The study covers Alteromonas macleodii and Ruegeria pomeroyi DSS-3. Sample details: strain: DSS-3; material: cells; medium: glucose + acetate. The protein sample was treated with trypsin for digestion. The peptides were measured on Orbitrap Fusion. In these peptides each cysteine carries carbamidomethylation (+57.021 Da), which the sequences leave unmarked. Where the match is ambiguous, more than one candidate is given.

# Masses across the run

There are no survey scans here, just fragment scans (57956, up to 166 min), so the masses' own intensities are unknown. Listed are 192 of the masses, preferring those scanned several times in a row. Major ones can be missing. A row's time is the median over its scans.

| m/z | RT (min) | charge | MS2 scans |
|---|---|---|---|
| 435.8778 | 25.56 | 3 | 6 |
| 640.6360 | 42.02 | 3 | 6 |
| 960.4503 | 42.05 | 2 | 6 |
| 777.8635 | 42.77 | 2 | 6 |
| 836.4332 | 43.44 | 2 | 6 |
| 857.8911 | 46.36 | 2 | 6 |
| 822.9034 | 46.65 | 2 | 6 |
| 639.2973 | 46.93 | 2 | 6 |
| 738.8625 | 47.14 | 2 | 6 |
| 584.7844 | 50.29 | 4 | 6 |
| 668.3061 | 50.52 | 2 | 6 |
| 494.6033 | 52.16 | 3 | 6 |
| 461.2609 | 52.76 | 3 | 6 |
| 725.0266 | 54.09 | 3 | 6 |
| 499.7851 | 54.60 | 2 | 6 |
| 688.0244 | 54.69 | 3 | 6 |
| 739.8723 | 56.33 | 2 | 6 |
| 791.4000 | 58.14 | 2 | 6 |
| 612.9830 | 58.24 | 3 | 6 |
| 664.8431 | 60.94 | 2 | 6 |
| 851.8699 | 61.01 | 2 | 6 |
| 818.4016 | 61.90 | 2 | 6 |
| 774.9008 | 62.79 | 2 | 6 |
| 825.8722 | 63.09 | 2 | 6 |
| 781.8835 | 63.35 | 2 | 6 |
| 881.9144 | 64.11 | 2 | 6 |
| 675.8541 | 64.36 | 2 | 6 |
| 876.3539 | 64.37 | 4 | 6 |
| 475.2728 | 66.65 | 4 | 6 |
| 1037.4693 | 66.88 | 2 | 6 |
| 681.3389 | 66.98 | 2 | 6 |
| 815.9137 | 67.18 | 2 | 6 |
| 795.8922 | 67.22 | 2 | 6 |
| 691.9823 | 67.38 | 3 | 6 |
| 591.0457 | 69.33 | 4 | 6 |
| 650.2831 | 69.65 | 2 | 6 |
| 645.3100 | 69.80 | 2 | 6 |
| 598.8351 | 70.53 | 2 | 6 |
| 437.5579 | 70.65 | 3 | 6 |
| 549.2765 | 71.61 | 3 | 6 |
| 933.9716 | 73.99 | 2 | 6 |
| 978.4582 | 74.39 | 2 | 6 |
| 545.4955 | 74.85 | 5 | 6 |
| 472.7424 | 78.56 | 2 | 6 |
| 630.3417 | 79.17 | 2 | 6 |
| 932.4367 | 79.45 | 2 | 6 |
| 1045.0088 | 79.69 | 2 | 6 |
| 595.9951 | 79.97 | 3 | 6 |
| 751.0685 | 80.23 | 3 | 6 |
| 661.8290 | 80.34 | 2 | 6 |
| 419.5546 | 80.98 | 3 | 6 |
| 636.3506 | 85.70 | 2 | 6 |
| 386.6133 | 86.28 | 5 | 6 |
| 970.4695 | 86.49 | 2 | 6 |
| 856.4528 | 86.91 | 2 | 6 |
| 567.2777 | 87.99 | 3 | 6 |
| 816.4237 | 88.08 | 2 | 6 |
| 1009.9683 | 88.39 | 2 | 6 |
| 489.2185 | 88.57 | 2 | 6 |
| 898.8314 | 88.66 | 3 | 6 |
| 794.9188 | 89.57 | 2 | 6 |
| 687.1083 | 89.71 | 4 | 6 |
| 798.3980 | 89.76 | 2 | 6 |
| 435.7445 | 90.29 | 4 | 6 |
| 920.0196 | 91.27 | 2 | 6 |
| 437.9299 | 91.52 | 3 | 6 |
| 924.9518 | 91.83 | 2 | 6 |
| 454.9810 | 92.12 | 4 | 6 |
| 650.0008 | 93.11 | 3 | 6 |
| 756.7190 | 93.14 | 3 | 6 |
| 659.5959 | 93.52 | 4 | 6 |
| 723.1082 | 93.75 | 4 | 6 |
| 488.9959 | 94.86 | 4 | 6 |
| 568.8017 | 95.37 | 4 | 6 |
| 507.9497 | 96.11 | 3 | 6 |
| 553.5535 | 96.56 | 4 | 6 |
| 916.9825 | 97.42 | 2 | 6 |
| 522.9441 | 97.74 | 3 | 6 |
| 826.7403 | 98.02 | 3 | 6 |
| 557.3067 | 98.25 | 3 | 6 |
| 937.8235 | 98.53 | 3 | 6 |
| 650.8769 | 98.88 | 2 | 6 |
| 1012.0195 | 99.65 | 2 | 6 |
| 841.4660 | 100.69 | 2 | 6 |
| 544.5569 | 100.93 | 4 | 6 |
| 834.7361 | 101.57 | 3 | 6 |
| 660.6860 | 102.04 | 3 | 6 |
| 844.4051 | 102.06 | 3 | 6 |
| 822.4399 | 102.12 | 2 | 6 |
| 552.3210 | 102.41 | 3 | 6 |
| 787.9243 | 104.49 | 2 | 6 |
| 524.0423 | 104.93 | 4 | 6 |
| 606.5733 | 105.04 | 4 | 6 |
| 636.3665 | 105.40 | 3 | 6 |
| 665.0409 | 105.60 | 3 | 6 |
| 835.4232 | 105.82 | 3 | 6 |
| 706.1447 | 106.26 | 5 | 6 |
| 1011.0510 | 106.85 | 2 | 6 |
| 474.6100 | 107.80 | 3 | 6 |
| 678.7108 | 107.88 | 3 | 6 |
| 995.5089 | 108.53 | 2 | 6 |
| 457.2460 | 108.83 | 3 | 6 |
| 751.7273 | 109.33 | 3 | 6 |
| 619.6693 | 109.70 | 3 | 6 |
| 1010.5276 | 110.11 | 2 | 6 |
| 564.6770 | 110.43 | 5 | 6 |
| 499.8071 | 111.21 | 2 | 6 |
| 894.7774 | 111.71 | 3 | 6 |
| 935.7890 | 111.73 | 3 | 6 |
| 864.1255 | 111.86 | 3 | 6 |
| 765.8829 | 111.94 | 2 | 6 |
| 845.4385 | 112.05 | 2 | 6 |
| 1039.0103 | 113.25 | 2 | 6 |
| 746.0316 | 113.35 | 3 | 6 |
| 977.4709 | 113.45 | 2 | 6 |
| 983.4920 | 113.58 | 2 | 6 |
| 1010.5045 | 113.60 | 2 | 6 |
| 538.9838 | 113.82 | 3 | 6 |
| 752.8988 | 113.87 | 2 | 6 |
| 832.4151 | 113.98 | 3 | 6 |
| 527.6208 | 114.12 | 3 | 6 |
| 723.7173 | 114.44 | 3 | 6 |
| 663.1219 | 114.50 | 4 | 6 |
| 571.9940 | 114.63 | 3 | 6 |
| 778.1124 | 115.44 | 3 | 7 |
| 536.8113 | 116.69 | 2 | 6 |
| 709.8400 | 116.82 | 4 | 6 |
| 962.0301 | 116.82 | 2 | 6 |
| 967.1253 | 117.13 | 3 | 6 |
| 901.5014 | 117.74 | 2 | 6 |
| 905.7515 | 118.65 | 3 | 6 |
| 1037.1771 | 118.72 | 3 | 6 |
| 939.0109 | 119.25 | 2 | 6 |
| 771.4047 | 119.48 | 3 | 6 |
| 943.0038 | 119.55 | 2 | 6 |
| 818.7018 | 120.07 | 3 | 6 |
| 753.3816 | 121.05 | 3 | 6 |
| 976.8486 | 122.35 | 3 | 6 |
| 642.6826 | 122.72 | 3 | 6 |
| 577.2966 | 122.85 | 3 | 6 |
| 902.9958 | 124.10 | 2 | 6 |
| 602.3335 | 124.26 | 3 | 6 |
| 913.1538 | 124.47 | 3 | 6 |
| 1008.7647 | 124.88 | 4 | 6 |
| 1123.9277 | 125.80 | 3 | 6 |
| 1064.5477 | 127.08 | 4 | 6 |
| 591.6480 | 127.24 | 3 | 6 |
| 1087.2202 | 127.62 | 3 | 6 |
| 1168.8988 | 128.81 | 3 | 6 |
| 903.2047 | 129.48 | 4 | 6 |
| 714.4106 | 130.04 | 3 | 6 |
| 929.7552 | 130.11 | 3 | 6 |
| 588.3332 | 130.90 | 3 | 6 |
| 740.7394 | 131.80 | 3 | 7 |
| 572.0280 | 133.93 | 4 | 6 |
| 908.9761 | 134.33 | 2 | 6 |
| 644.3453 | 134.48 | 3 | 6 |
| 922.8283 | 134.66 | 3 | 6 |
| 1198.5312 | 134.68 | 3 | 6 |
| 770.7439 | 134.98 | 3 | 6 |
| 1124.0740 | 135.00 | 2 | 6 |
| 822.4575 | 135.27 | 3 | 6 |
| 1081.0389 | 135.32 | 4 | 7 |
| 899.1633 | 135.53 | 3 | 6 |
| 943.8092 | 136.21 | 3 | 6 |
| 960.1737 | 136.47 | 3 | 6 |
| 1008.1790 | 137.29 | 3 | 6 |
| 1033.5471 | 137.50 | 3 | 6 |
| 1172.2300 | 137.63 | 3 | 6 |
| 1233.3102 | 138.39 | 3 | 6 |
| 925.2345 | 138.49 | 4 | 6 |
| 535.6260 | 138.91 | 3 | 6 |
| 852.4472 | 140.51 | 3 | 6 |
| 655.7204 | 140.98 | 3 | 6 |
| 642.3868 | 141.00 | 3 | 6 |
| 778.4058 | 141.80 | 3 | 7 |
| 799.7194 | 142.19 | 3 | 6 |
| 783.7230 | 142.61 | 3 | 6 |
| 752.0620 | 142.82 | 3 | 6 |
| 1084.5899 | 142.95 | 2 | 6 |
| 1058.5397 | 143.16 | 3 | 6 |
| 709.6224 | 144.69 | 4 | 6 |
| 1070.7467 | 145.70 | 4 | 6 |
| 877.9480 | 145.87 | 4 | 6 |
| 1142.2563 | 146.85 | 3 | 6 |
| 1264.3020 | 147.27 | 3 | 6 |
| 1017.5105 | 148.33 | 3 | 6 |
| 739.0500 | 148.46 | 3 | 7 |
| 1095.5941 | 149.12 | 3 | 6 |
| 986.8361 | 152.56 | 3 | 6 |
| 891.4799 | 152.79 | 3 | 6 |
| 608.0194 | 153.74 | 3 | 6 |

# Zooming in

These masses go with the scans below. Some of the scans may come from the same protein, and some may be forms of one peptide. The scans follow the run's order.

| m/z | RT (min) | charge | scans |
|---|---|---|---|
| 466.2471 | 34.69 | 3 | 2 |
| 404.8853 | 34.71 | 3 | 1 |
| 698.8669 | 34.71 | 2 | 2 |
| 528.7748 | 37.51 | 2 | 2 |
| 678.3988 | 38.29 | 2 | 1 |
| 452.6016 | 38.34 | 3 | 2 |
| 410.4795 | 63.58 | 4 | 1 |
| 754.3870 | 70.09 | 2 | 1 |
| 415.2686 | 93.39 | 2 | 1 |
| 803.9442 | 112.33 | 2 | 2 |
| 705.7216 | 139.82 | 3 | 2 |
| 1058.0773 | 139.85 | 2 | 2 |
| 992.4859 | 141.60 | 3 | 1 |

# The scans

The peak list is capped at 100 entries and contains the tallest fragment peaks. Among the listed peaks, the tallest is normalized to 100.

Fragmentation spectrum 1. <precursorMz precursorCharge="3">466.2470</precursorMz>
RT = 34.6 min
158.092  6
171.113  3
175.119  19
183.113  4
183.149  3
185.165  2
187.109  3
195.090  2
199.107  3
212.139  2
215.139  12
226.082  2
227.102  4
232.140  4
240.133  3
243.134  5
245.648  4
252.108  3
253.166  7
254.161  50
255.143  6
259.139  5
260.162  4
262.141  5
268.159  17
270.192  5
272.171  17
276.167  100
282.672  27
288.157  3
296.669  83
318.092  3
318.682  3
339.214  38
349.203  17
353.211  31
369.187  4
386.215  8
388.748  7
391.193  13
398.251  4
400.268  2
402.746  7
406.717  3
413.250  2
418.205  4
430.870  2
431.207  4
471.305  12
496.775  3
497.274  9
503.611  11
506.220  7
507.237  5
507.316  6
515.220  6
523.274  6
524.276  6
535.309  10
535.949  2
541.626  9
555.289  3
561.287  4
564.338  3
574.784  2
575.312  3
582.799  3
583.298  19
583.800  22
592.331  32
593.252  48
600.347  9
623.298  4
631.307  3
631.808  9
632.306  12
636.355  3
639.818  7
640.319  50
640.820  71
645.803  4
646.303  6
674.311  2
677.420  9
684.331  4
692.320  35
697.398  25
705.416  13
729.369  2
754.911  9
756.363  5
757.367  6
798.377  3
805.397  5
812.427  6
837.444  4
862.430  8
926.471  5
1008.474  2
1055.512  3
Candidate peptides: {"LRQHGLVSDDTR": "99%"}
Fragment assignments:
mz,ion
158.09,y1-NH3
171.11,internal GL
175.12,y1
187.11,internal VS
253.17,b2-NH3
259.14,y2-NH3
268.16,b4^2+
270.19,b2
276.17,y2
288.16,b5-NH3^2+
296.67,b5^2+
318.09,internal SDD
353.21,b6^2+
391.19,y3
398.25,b3
402.75,b7^2+
506.22,y4
507.32,a4
535.31,b4
561.29,b10^2+
564.34,a5
592.33,b5
593.25,y5
674.31,y6-H2O
677.42,a6
692.32,y6
705.42,b6
805.40,y7
862.43,y8
Another precursor seems to contribute: LENPARTEEKPEAKPR/4 at m/z 467.00, with b2 243.13, y2 272.17, y3 400.27, y4 471.31, y5 600.35, y6 697.40

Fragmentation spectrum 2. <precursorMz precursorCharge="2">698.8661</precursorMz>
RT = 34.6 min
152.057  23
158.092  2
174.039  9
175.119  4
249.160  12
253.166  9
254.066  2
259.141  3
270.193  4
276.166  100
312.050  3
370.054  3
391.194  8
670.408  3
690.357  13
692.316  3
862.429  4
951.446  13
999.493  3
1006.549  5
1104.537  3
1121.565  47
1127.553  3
Same neutral mass as scan 1, at another charge and at about the same time. Shared peaks include scan 1's b2, y1, y2, y3, y6 and y8.
Candidate peptides: {"LRQHGLVSDDTR": "99%"}
Fragment assignments:
mz,ion
158.09,y1-NH3
175.12,y1
253.17,b2-NH3
259.14,y2-NH3
270.19,b2
276.17,y2
391.19,y3
690.36,p-NH3^2+
692.32,y6
862.43,y8
999.49,y9
1006.55,b9
1104.54,b10-NH3
1121.57,b10
1127.55,y10

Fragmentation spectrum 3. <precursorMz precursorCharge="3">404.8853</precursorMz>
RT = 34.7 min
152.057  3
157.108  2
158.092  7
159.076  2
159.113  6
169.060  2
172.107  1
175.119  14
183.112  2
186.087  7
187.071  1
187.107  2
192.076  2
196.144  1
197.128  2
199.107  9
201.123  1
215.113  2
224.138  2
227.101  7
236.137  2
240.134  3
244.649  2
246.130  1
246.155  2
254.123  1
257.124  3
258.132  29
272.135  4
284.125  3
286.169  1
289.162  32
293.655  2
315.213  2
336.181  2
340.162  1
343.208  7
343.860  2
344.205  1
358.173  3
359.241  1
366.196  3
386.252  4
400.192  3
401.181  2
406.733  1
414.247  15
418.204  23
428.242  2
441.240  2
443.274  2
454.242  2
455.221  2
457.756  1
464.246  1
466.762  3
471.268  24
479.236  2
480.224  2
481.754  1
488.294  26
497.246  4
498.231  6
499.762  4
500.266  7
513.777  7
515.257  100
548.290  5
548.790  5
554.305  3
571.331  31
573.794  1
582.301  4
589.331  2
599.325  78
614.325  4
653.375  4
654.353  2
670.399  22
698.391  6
Candidate peptides: {"RSVAGQVPEGGR": "99%"}
Fragment assignments:
mz,ion
157.11,y1-H2O
158.09,y1-NH3
159.08,internal EG-CO
159.11,internal SV-CO
169.06,internal EG-H2O
172.11,b3^2+
175.12,y1
186.09,internal GQ
187.07,internal EG
187.11,internal SV
197.13,internal VP
199.11,internal PE-CO
215.11,y2-NH3
227.10,internal PE
236.14,b5^2+
257.12,internal AGQ
258.13,y5^2+
272.14,y3-NH3
284.13,internal PEG
289.16,y3
315.21,a3
343.21,b3
386.25,a4
400.19,y4-H2O
401.18,y4-NH3
414.25,b4
418.20,y4
443.27,a5
454.24,b5-NH3
471.27,b5
497.25,y5-H2O
498.23,y5-NH3
515.26,y5
571.33,a6
582.30,b6-NH3
599.33,b6
614.33,y6
670.40,a7
698.39,b7

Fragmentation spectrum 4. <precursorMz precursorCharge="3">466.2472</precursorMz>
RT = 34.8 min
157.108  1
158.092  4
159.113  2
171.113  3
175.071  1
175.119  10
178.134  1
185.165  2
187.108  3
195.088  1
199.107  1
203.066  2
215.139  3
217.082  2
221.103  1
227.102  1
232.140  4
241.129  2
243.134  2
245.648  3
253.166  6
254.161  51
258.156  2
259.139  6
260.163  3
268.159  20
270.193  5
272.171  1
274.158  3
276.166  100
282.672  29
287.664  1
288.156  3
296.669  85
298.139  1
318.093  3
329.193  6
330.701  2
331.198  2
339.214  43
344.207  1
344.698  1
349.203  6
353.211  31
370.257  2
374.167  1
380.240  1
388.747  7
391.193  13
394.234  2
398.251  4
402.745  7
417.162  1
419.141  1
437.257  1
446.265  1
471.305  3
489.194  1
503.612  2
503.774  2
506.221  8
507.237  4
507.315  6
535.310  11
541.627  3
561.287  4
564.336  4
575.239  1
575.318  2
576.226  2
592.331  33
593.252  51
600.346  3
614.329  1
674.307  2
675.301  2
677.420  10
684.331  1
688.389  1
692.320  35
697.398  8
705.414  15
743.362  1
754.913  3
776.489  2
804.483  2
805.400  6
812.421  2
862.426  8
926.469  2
The same precursor as scan 1 and at about the same time. The peaks in common include that scan's y1, y2, y3, y4, y5, y6, y7 and y8.
Candidate peptides: {"LRQHGLVSDDTR": "99%"}
Fragment assignments:
mz,ion
157.11,y1-H2O
158.09,y1-NH3
159.11,internal VS-CO
171.11,internal GL
175.07,internal SD-CO
175.12,y1
187.11,internal VS
195.09,internal HG
203.07,internal SD
217.08,internal DT
253.17,b2-NH3
258.16,y2-H2O
259.14,y2-NH3
268.16,b4^2+
270.19,b2
276.17,y2
287.66,b5-H2O^2+
288.16,b5-NH3^2+
296.67,b5^2+
318.09,internal SDD
344.21,b6-H2O^2+
344.70,b6-NH3^2+
353.21,b6^2+
370.26,a3
374.17,y3-NH3
380.24,b3-H2O
391.19,y3
394.23,b7-NH3^2+
398.25,b3
402.75,b7^2+
417.16,internal VSDD
419.14,internal SDDT
437.26,b8-H2O^2+
446.27,b8^2+
489.19,y4-NH3
503.77,b9^2+
506.22,y4
507.32,a4
535.31,b4
561.29,b10^2+
564.34,a5
575.24,y5-H2O
576.23,y5-NH3
592.33,b5
593.25,y5
674.31,y6-H2O
677.42,a6
688.39,b6-NH3
692.32,y6
705.41,b6
776.49,a7
804.48,b7
805.40,y7
862.43,y8

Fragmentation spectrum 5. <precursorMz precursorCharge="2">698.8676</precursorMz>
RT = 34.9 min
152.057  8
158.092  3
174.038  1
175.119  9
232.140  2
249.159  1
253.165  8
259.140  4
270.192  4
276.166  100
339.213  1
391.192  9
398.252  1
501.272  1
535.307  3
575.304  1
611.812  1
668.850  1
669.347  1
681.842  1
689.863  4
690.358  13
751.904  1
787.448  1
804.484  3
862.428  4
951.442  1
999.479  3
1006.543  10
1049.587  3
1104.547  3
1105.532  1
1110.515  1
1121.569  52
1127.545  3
The same neutral mass as scan 4, in a different charge state and at about the same time. Shared peaks include that scan's b2, b3, b4, b7, y1, y2, y3 and y8.
Candidate peptides: {"LRQHGLVSDDTR": "99%"}
Fragment assignments:
mz,ion
158.09,y1-NH3
175.12,y1
253.17,b2-NH3
259.14,y2-NH3
270.19,b2
276.17,y2
391.19,y3
398.25,b3
535.31,b4
575.30,b5-NH3
611.81,b11^2+
689.86,p-H2O^2+
690.36,p-NH3^2+
804.48,b7
862.43,y8
999.48,y9
1006.54,b9
1104.55,b10-NH3
1110.52,y10-NH3
1121.57,b10
1127.55,y10

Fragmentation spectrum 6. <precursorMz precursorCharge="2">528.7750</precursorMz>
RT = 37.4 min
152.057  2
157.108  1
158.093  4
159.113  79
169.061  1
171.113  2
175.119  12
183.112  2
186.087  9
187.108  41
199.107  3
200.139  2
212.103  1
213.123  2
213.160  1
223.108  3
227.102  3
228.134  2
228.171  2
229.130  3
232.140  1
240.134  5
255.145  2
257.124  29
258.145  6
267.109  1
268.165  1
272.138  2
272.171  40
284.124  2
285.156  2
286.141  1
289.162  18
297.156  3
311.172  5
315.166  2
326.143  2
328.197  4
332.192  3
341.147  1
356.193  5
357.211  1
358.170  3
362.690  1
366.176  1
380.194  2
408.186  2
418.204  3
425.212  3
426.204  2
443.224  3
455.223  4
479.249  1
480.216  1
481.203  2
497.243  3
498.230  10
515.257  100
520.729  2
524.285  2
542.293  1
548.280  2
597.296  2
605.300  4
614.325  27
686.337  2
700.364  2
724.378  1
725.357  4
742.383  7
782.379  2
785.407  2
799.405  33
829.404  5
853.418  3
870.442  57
Compared with scan 3, the neutral mass is about 156.10 Da lighter. The peaks in common include that scan's y1, y3, y4, y5 and y6. Shifted by that mass: that scan's b3 to 187.11 (b2 here), b4 to 258.15 (b3 here), b5 to 315.17 (b4 here), b6 to 443.22 (b5 here), b7 to 542.29 (b6 here).
Candidate peptides: {"SVAGQVPEGGR": "99%"}
Fragment assignments:
mz,ion
157.11,y1-H2O
158.09,y1-NH3
159.11,a2
171.11,internal VA
175.12,y1
186.09,internal GQ
187.11,b2
199.11,internal PE-CO
200.14,internal QV-CO
227.10,internal PE
228.13,internal QV
232.14,y2
240.13,b3-H2O
257.12,internal AGQ
258.15,b3
272.14,y3-NH3
284.12,internal PEG
285.16,internal GQV
289.16,y3
297.16,b4-H2O
315.17,b4
341.15,internal PEGG
356.19,internal VAGQ
362.69,y7-H2O^2+
418.20,y4
425.21,b5-H2O
443.22,b5
497.24,y5-H2O
498.23,y5-NH3
515.26,y5
524.29,b6-H2O
542.29,b6
597.30,y6-NH3
614.33,y6
724.38,y7-H2O
725.36,y7-NH3
742.38,y7
782.38,y8-NH3
799.41,y8
853.42,y9-NH3
870.44,y9

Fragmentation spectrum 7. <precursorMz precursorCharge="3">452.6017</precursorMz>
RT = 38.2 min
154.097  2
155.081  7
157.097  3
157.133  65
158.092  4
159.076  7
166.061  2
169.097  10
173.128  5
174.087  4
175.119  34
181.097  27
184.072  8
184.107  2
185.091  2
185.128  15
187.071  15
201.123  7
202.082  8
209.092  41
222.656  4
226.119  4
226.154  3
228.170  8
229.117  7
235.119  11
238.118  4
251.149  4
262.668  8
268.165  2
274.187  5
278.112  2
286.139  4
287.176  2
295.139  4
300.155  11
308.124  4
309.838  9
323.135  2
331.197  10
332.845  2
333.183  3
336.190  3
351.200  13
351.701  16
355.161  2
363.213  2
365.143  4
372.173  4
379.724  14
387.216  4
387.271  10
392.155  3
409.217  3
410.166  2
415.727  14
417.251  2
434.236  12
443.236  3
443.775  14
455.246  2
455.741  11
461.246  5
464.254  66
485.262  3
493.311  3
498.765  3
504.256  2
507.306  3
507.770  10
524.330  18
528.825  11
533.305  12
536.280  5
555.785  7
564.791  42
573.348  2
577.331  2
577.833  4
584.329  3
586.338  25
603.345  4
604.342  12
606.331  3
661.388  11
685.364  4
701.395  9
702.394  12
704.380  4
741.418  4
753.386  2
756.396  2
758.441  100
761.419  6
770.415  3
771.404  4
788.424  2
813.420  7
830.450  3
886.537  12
Candidate peptides: {"ALDAVKPHHIVR": "99%"}
Fragment assignments:
mz,ion
157.13,a2
158.09,y1-NH3
159.08,internal DA-CO
175.12,y1
185.13,b2
187.07,internal DA
201.12,internal LD-CO
226.15,internal KP
228.17,internal VK
229.12,internal LD
235.12,internal PH
251.15,internal HI
262.67,y4^2+
274.19,y2
286.14,internal DAV
300.16,b3
331.20,y5^2+
363.21,internal KPH
379.72,y6^2+
387.27,y3
443.78,y7^2+
485.26,b9^2+
493.31,y8^2+
507.31,y4-NH3
524.33,y4
528.83,y9^2+
577.33,y10-H2O^2+
584.33,internal PHHIV
586.34,y10^2+
661.39,y5
741.42,y6-NH3
758.44,y6
886.54,y7

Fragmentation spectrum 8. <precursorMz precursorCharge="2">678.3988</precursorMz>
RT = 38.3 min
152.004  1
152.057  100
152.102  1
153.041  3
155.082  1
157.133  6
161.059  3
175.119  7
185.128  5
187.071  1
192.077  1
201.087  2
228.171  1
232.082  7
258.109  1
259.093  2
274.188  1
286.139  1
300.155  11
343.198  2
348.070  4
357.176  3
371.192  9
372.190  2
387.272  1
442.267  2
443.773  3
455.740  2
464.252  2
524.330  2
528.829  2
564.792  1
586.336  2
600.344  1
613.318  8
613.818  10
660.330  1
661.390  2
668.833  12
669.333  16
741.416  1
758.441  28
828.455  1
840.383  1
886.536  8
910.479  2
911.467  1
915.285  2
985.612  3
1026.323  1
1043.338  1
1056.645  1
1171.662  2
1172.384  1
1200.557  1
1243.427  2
The same neutral mass as scan 7, at another charge and at about the same time. Recurring here: scan 7's y3, y4, y5, y6, y7, y7^2+, y9^2+ and y10^2+.
Candidate peptides: {"ALDAVKPHHIVR": "99%"}
Fragment assignments:
mz,ion
157.13,a2
175.12,y1
185.13,b2
274.19,y2
286.14,internal DAV
300.16,b3
343.20,a4
371.19,b4
387.27,y3
443.77,y7^2+
524.33,y4
528.83,y9^2+
586.34,y10^2+
661.39,y5
741.42,y6-NH3
758.44,y6
886.54,y7
985.61,y8
1056.65,y9
1171.66,y10

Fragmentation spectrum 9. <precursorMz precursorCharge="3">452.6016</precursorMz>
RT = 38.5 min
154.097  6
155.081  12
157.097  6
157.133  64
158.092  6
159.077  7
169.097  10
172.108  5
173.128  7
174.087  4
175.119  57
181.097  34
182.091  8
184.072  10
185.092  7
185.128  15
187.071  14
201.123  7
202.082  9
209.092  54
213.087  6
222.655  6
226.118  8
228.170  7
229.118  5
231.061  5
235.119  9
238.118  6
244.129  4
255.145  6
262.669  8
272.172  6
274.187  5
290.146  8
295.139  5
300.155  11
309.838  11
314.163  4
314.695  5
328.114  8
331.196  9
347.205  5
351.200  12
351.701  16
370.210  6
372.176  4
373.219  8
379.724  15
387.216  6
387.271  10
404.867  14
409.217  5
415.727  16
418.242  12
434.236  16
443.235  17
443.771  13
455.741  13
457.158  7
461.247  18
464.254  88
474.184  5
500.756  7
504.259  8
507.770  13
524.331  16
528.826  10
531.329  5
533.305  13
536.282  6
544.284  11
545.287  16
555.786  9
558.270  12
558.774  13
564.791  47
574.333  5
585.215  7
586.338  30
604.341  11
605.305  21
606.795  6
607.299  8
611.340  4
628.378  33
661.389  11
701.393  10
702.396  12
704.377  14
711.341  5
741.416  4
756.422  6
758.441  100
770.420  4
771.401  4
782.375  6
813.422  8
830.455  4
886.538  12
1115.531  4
Same neutral mass as scan 8, in a different charge state and at about the same time. The peaks in common include that scan's y3, y4, y5, y6, y7, y7^2+, y9^2+ and y10^2+.
Candidate peptides: {"ALDAVKPHHIVR": "99%"}
Fragment assignments:
mz,ion
157.13,a2
158.09,y1-NH3
175.12,y1
185.13,b2
262.67,y4^2+
274.19,y2
300.16,b3
331.20,y5^2+
372.18,internal PHH
379.72,y6^2+
387.27,y3
443.77,y7^2+
524.33,y4
528.83,y9^2+
586.34,y10^2+
661.39,y5
741.42,y6-NH3
758.44,y6
886.54,y7

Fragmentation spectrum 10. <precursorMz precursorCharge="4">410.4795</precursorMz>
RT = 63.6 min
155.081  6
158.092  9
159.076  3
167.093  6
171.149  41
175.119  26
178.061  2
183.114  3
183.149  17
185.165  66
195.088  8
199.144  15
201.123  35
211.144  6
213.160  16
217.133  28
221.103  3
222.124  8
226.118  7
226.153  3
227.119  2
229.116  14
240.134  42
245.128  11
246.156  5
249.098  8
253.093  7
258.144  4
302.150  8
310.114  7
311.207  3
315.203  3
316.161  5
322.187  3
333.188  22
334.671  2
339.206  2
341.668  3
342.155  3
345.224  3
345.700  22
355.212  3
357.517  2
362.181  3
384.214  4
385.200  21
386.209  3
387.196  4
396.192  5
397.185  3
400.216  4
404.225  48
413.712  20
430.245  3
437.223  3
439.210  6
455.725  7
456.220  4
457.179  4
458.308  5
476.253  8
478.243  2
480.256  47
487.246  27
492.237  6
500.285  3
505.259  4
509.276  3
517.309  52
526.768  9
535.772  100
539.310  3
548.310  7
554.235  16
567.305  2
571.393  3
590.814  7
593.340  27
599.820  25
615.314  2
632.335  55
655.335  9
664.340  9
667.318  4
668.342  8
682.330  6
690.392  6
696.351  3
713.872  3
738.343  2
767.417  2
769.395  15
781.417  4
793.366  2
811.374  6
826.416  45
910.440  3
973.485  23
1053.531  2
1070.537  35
Candidate peptides: {"IVVEKPFGHDLASAR": "99%"}
Fragment assignments:
mz,ion
158.09,y1-NH3
159.08,internal AS
167.09,internal GH-CO
171.15,internal VV-CO
175.12,y1
185.17,a2
195.09,internal GH
199.14,internal VV
201.12,internal VE-CO
213.16,b2
217.13,internal PF-CO
226.15,internal KP
229.12,internal VE
240.13,internal EK-H2O
245.13,internal PF
246.16,y2
253.09,internal HD
258.14,internal EK
302.15,internal PFG
310.11,internal GHD
316.16,y3-NH3
333.19,y3
342.16,internal FGH
357.52,y10^3+
385.20,y7^2+
387.20,y4-NH3
400.22,y11^3+
404.23,y4
413.71,y8^2+
430.25,internal KPFG
439.21,internal PFGH
457.18,internal FGHD
476.25,y13^3+
478.24,y9-H2O^2+
487.25,y9^2+
500.29,y5-NH3
509.28,y14^3+
517.31,y5
526.77,y10-H2O^2+
535.77,y10^2+
554.24,internal PFGHD
590.81,y11-H2O^2+
599.82,y11^2+
615.31,y6-NH3
632.34,y6
655.34,y12-H2O^2+
664.34,y12^2+
667.32,internal PFGHDL
713.87,y13^2+
769.40,y7
826.42,y8
973.49,y9
1070.54,y10

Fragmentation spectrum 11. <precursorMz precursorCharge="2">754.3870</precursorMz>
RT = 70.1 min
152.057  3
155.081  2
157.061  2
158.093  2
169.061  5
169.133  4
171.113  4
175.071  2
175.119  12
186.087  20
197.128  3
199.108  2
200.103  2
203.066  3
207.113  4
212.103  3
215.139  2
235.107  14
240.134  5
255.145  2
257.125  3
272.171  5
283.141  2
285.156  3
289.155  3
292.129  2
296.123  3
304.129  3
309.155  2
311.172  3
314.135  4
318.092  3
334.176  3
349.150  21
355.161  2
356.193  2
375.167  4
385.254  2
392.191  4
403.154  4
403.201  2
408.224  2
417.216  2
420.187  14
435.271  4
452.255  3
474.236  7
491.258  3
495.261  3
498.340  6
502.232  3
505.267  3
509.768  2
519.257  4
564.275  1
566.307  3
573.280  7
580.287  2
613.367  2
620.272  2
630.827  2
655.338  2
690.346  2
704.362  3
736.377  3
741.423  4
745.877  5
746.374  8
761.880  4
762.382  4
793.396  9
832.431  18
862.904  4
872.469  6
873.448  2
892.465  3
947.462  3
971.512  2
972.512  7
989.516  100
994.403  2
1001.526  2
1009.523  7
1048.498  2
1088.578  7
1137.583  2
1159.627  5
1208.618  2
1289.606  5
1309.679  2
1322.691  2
Candidate peptides: {"GQYAVPVGGVGQGYR": "99%"}
Fragment assignments:
mz,ion
158.09,a2
169.06,b2-NH3
169.13,internal VP-CO
171.11,internal AV
175.12,y1
186.09,b2
197.13,internal VP
207.11,internal YA-CO
235.11,internal YA
285.16,internal VGQ
292.13,internal QY
311.17,internal PVGG
334.18,internal YAV
349.15,b3
392.19,a4
420.19,b4
491.26,a5
495.26,y10^2+
502.23,b5-NH3
519.26,b5
580.29,y5
736.38,y7
745.88,p-NH3^2+
746.37,p-NH3^2+ M+1
793.40,y8
892.47,y9
989.52,y10
1088.58,y11
1159.63,y12
1322.69,y13

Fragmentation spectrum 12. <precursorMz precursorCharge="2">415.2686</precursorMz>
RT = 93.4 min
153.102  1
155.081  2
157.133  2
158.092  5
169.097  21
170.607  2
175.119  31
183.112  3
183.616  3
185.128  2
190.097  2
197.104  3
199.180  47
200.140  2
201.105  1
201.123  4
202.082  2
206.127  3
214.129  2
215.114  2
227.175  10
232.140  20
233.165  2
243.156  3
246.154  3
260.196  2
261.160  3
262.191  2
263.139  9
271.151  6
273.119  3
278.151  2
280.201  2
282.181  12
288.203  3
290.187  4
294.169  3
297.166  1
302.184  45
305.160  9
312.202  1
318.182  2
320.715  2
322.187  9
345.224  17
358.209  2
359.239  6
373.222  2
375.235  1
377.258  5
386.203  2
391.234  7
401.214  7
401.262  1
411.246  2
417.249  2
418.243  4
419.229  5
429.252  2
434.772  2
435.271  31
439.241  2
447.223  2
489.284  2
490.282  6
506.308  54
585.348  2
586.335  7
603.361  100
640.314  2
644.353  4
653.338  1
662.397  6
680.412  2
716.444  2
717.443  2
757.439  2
Candidate peptides: {"ILPALFR": "99%"}
Fragment assignments:
mz,ion
157.13,internal AL-CO
158.09,y1-NH3
169.10,internal PA
175.12,y1
185.13,internal AL
199.18,a2
227.18,b2
233.17,internal LF-CO
261.16,internal LF
282.18,internal LPA
302.18,y5^2+
305.16,y2-NH3
322.19,y2
377.26,b4-H2O
418.24,y3-NH3
429.25,internal PALF
435.27,y3
489.28,y4-NH3
506.31,y4
586.34,y5-NH3
603.36,y5
716.44,y6

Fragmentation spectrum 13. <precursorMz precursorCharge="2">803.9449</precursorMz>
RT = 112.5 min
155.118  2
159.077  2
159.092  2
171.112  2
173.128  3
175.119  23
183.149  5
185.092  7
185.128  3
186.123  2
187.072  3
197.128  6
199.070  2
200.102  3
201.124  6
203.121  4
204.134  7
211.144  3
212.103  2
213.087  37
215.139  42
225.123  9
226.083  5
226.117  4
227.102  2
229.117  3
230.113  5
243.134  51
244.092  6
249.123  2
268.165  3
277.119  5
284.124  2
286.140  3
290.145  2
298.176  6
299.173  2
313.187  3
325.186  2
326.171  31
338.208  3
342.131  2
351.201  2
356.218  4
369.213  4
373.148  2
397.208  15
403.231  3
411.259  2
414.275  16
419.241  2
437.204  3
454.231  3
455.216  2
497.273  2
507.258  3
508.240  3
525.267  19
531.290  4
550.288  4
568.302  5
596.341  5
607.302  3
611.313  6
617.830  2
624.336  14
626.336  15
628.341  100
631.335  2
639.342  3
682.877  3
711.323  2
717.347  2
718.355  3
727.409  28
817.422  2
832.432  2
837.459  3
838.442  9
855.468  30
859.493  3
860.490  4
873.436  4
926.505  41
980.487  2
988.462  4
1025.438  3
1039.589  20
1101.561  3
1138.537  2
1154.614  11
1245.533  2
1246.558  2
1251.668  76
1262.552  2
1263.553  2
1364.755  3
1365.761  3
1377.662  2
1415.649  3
Candidate peptides: {"ELLPDLAQVPGALDR": "99%"}
Fragment assignments:
mz,ion
175.12,y1
183.15,internal LP-CO
185.09,internal PD-CO
185.13,internal LA
197.13,internal VP
200.10,internal AQ
201.12,internal DL-CO
211.14,internal LP
213.09,internal PD
215.14,a2
225.12,b2-H2O
226.12,internal PGA
229.12,internal DL
243.13,b2
290.15,y2
299.17,internal AQV
313.19,internal LAQ
325.19,internal QVP
326.17,internal LPD
338.21,b3-H2O
356.22,b3
397.21,internal PDLA
403.23,y3
454.23,internal PGALD
525.27,internal PDLAQ
531.29,y5
550.29,b5-H2O
568.30,b5
611.31,y6-NH3
617.83,y12-NH3^2+
624.34,internal PDLAQV
626.34,y12^2+
628.34,y6
682.88,y13^2+
727.41,y7
837.46,y8-H2O
838.44,y8-NH3
855.47,y8
926.51,y9
1039.59,y10
1154.61,y11
1251.67,y12
1364.76,y13
1365.76,y13 M+1

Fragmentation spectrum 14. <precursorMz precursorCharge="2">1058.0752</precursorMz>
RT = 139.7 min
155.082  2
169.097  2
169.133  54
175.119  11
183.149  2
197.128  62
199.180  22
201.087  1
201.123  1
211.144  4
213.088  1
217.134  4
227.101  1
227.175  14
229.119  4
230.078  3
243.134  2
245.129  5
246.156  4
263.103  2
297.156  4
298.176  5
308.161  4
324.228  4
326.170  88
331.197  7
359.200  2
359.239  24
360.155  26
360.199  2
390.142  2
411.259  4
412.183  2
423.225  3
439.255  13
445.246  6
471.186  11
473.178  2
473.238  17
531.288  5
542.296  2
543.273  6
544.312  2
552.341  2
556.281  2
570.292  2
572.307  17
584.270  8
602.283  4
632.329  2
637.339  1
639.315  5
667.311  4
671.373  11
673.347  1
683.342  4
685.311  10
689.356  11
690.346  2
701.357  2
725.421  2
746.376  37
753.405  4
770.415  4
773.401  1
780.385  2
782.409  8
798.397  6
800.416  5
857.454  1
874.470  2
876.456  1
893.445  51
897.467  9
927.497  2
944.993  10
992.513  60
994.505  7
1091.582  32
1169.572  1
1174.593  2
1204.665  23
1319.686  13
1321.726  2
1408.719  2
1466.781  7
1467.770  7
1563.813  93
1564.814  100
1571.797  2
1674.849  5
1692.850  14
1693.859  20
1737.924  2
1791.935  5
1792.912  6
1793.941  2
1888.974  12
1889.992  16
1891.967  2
Candidate peptides: {"IIPVEPFDLVVFGGTGDLAR": "99%"}
Fragment assignments:
mz,ion
169.13,internal PV-CO
175.12,y1
183.15,internal IP-CO
197.13,internal PV
199.18,a2
201.12,internal VE-CO
211.14,internal IP
217.13,internal PF-CO
227.10,internal EP
227.18,b2
229.12,internal VE
245.13,internal PF
246.16,y2
263.10,internal FD
308.16,internal PVE-H2O
324.23,b3
326.17,internal PVE
359.24,y3
360.16,internal PFD
423.23,internal PVEP
439.26,internal IPVE
473.24,internal VEPF
531.29,y5
552.34,b5
570.29,internal PVEPF
572.31,internal PFDLV
632.33,y6
671.37,internal PFDLVV
689.36,y7
746.38,y8
773.40,y15-H2O^2+
782.41,y15^2+
893.45,y9
944.99,y18^2+
992.51,y10
1091.58,y11
1204.67,y12
1319.69,y13
1563.81,y15
1564.81,y15 M+1
1674.85,y16-H2O
1692.85,y16
1693.86,y16 M+1
1791.94,y17
1888.97,y18
1889.99,y18 M+1

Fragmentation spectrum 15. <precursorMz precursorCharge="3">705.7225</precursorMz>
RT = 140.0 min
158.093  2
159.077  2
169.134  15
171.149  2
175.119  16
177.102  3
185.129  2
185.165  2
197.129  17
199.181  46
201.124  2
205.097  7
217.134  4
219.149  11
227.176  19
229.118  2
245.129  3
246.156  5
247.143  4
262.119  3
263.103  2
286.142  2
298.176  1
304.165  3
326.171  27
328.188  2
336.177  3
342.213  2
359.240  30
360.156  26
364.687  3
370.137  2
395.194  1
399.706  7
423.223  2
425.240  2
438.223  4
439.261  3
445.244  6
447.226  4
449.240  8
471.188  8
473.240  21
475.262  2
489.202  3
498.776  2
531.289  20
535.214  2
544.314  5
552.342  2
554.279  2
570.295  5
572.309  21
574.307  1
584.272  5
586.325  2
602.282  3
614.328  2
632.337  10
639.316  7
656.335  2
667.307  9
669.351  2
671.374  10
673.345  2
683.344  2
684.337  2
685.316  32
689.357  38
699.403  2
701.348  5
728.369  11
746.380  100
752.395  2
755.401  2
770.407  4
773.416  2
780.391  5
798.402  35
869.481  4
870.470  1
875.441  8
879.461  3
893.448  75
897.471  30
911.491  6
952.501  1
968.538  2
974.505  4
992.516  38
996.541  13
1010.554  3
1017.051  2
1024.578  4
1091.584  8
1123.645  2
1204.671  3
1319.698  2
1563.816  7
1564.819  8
Same neutral mass as scan 14, in a different charge state and at about the same time. Recurring here: scan 14's y7, y8, y9, y10, y11, y12, y13 and y15.
Candidate peptides: {"IIPVEPFDLVVFGGTGDLAR": "99%"}
Fragment assignments:
mz,ion
158.09,y1-NH3
159.08,internal GT
169.13,internal PV-CO
175.12,y1
177.10,internal FG-CO
185.13,internal LA
197.13,internal PV
199.18,a2
201.12,internal VE-CO
205.10,internal FG
217.13,internal PF-CO
219.15,internal VF-CO
227.18,b2
229.12,internal VE
245.13,internal PF
246.16,y2
247.14,internal VF
262.12,internal FGG
263.10,internal FD
286.14,internal GDL
304.17,internal VFG
326.17,internal PVE
328.19,internal DLV
336.18,y7-H2O^2+
342.21,y3-NH3
359.24,y3
360.16,internal PFD
364.69,y8-H2O^2+
423.22,internal PVEP
438.22,y9-H2O^2+
447.23,y9^2+
473.24,internal VEPF
489.20,internal EPFD
531.29,y5
552.34,b5
570.30,internal PVEPF
572.31,internal PFDLV
614.33,y6-H2O
632.34,y6
671.37,internal PFDLVV
685.32,internal PVEPFD
689.36,y7
728.37,y8-H2O
746.38,y8
875.44,y9-H2O
893.45,y9
911.49,b8
974.51,y10-H2O
992.52,y10
1024.58,b9
1091.58,y11
1123.65,b10
1204.67,y12
1319.70,y13
1563.82,y15
1564.82,y15 M+1

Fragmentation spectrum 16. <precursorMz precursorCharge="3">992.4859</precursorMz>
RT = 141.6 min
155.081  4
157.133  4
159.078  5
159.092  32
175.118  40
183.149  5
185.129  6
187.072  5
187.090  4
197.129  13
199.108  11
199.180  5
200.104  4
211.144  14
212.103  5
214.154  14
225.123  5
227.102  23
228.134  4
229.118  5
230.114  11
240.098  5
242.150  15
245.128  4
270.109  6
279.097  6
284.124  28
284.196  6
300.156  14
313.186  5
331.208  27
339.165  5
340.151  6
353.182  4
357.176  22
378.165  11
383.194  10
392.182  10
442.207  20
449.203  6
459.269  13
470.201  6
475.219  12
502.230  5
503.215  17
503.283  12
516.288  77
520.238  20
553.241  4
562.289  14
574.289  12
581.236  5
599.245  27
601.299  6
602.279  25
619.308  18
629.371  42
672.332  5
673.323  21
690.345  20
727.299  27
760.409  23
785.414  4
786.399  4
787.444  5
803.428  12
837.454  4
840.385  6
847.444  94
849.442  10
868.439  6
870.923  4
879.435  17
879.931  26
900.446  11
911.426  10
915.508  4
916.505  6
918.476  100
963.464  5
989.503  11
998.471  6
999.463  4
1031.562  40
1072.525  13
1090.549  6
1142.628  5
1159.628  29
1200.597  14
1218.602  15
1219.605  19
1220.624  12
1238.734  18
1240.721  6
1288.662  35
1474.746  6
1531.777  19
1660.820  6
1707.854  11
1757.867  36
Candidate peptides: {"QLDYVALDATQPEGWEQLASMLGQGVR": "99%"}
Fragment assignments:
mz,ion
157.13,internal AL-CO
159.08,internal AS
159.09,immonium W
175.12,y1
185.13,internal AL
187.07,internal DA
199.11,internal PE-CO
212.10,internal TQ-H2O
214.15,a2
225.12,b2-NH3
227.10,internal PE
229.12,internal LD
230.11,internal TQ
242.15,b2
279.10,internal DY
284.12,internal PEG
284.20,internal VAL
300.16,internal ALD
313.19,internal QLA
331.21,y3
339.17,b3-H2O
340.15,b3-NH3
357.18,b3
378.17,internal DYV
392.18,internal LDY
449.20,internal DYVA
459.27,y4
470.20,internal PEGW
502.23,b4-H2O
503.22,b4-NH3
516.29,y5
520.24,b4
599.25,internal PEGWE
601.30,b5-H2O
602.28,b5-NH3
619.31,b5
629.37,y6
672.33,b6-H2O
673.32,b6-NH3
690.35,b6
727.30,internal PEGWEQ
760.41,y7
785.41,b7-H2O
786.40,b7-NH3
803.43,b7
847.44,y8
870.92,y16-NH3^2+
879.44,y16^2+
879.93,y16^2+ M+1
900.45,b8-H2O
918.48,y9
989.50,b9
1031.56,y10
1072.53,b10-H2O
1090.55,b10
1159.63,y11
1200.60,b11-H2O
1218.60,b11
1219.61,y23-H2O^2+
1288.66,y12
1474.75,y13
1531.78,y14
1660.82,y15
1757.87,y16

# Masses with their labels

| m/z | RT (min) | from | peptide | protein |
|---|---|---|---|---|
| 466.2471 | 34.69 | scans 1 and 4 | LRQHGLVSDDTR | zwf-1 |
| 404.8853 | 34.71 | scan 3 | RSVAGQVPEGGR | zwf-1 |
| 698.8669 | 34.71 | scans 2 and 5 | LRQHGLVSDDTR | zwf-1 |
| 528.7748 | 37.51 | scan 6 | SVAGQVPEGGR | zwf-1 |
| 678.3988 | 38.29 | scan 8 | ALDAVKPHHIVR | zwf-1 |
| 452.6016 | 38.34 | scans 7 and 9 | ALDAVKPHHIVR | zwf-1 |
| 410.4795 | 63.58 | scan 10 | IVVEKPFGHDLASAR | zwf-1 |
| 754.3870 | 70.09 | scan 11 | GQYAVPVGGVGQGYR | zwf-1 |
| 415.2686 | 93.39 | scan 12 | ILPALFR | zwf-1 |
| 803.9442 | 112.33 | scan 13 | ELLPDLAQVPGALDR | zwf-1 |
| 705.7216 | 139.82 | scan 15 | IIPVEPFDLVVFGGTGDLAR | zwf-1 |
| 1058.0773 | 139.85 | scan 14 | IIPVEPFDLVVFGGTGDLAR | zwf-1 |
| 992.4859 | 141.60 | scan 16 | QLDYVALDATQPEGWEQLASMLGQGVR | zwf-1 |

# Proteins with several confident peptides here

- Scans 1, 2, 3, 4, 5, 6, 7, 8, 9, 10, 11, 12, 13, 14, 15 and 16: 10 peptides of Glucose-6-phosphate 1-dehydrogenase (zwf-1, Q5LRS7). These scans cover residues 5-24, 27-45, 69-83, 87-113, 131-157 and 270-296 of its 485 residues.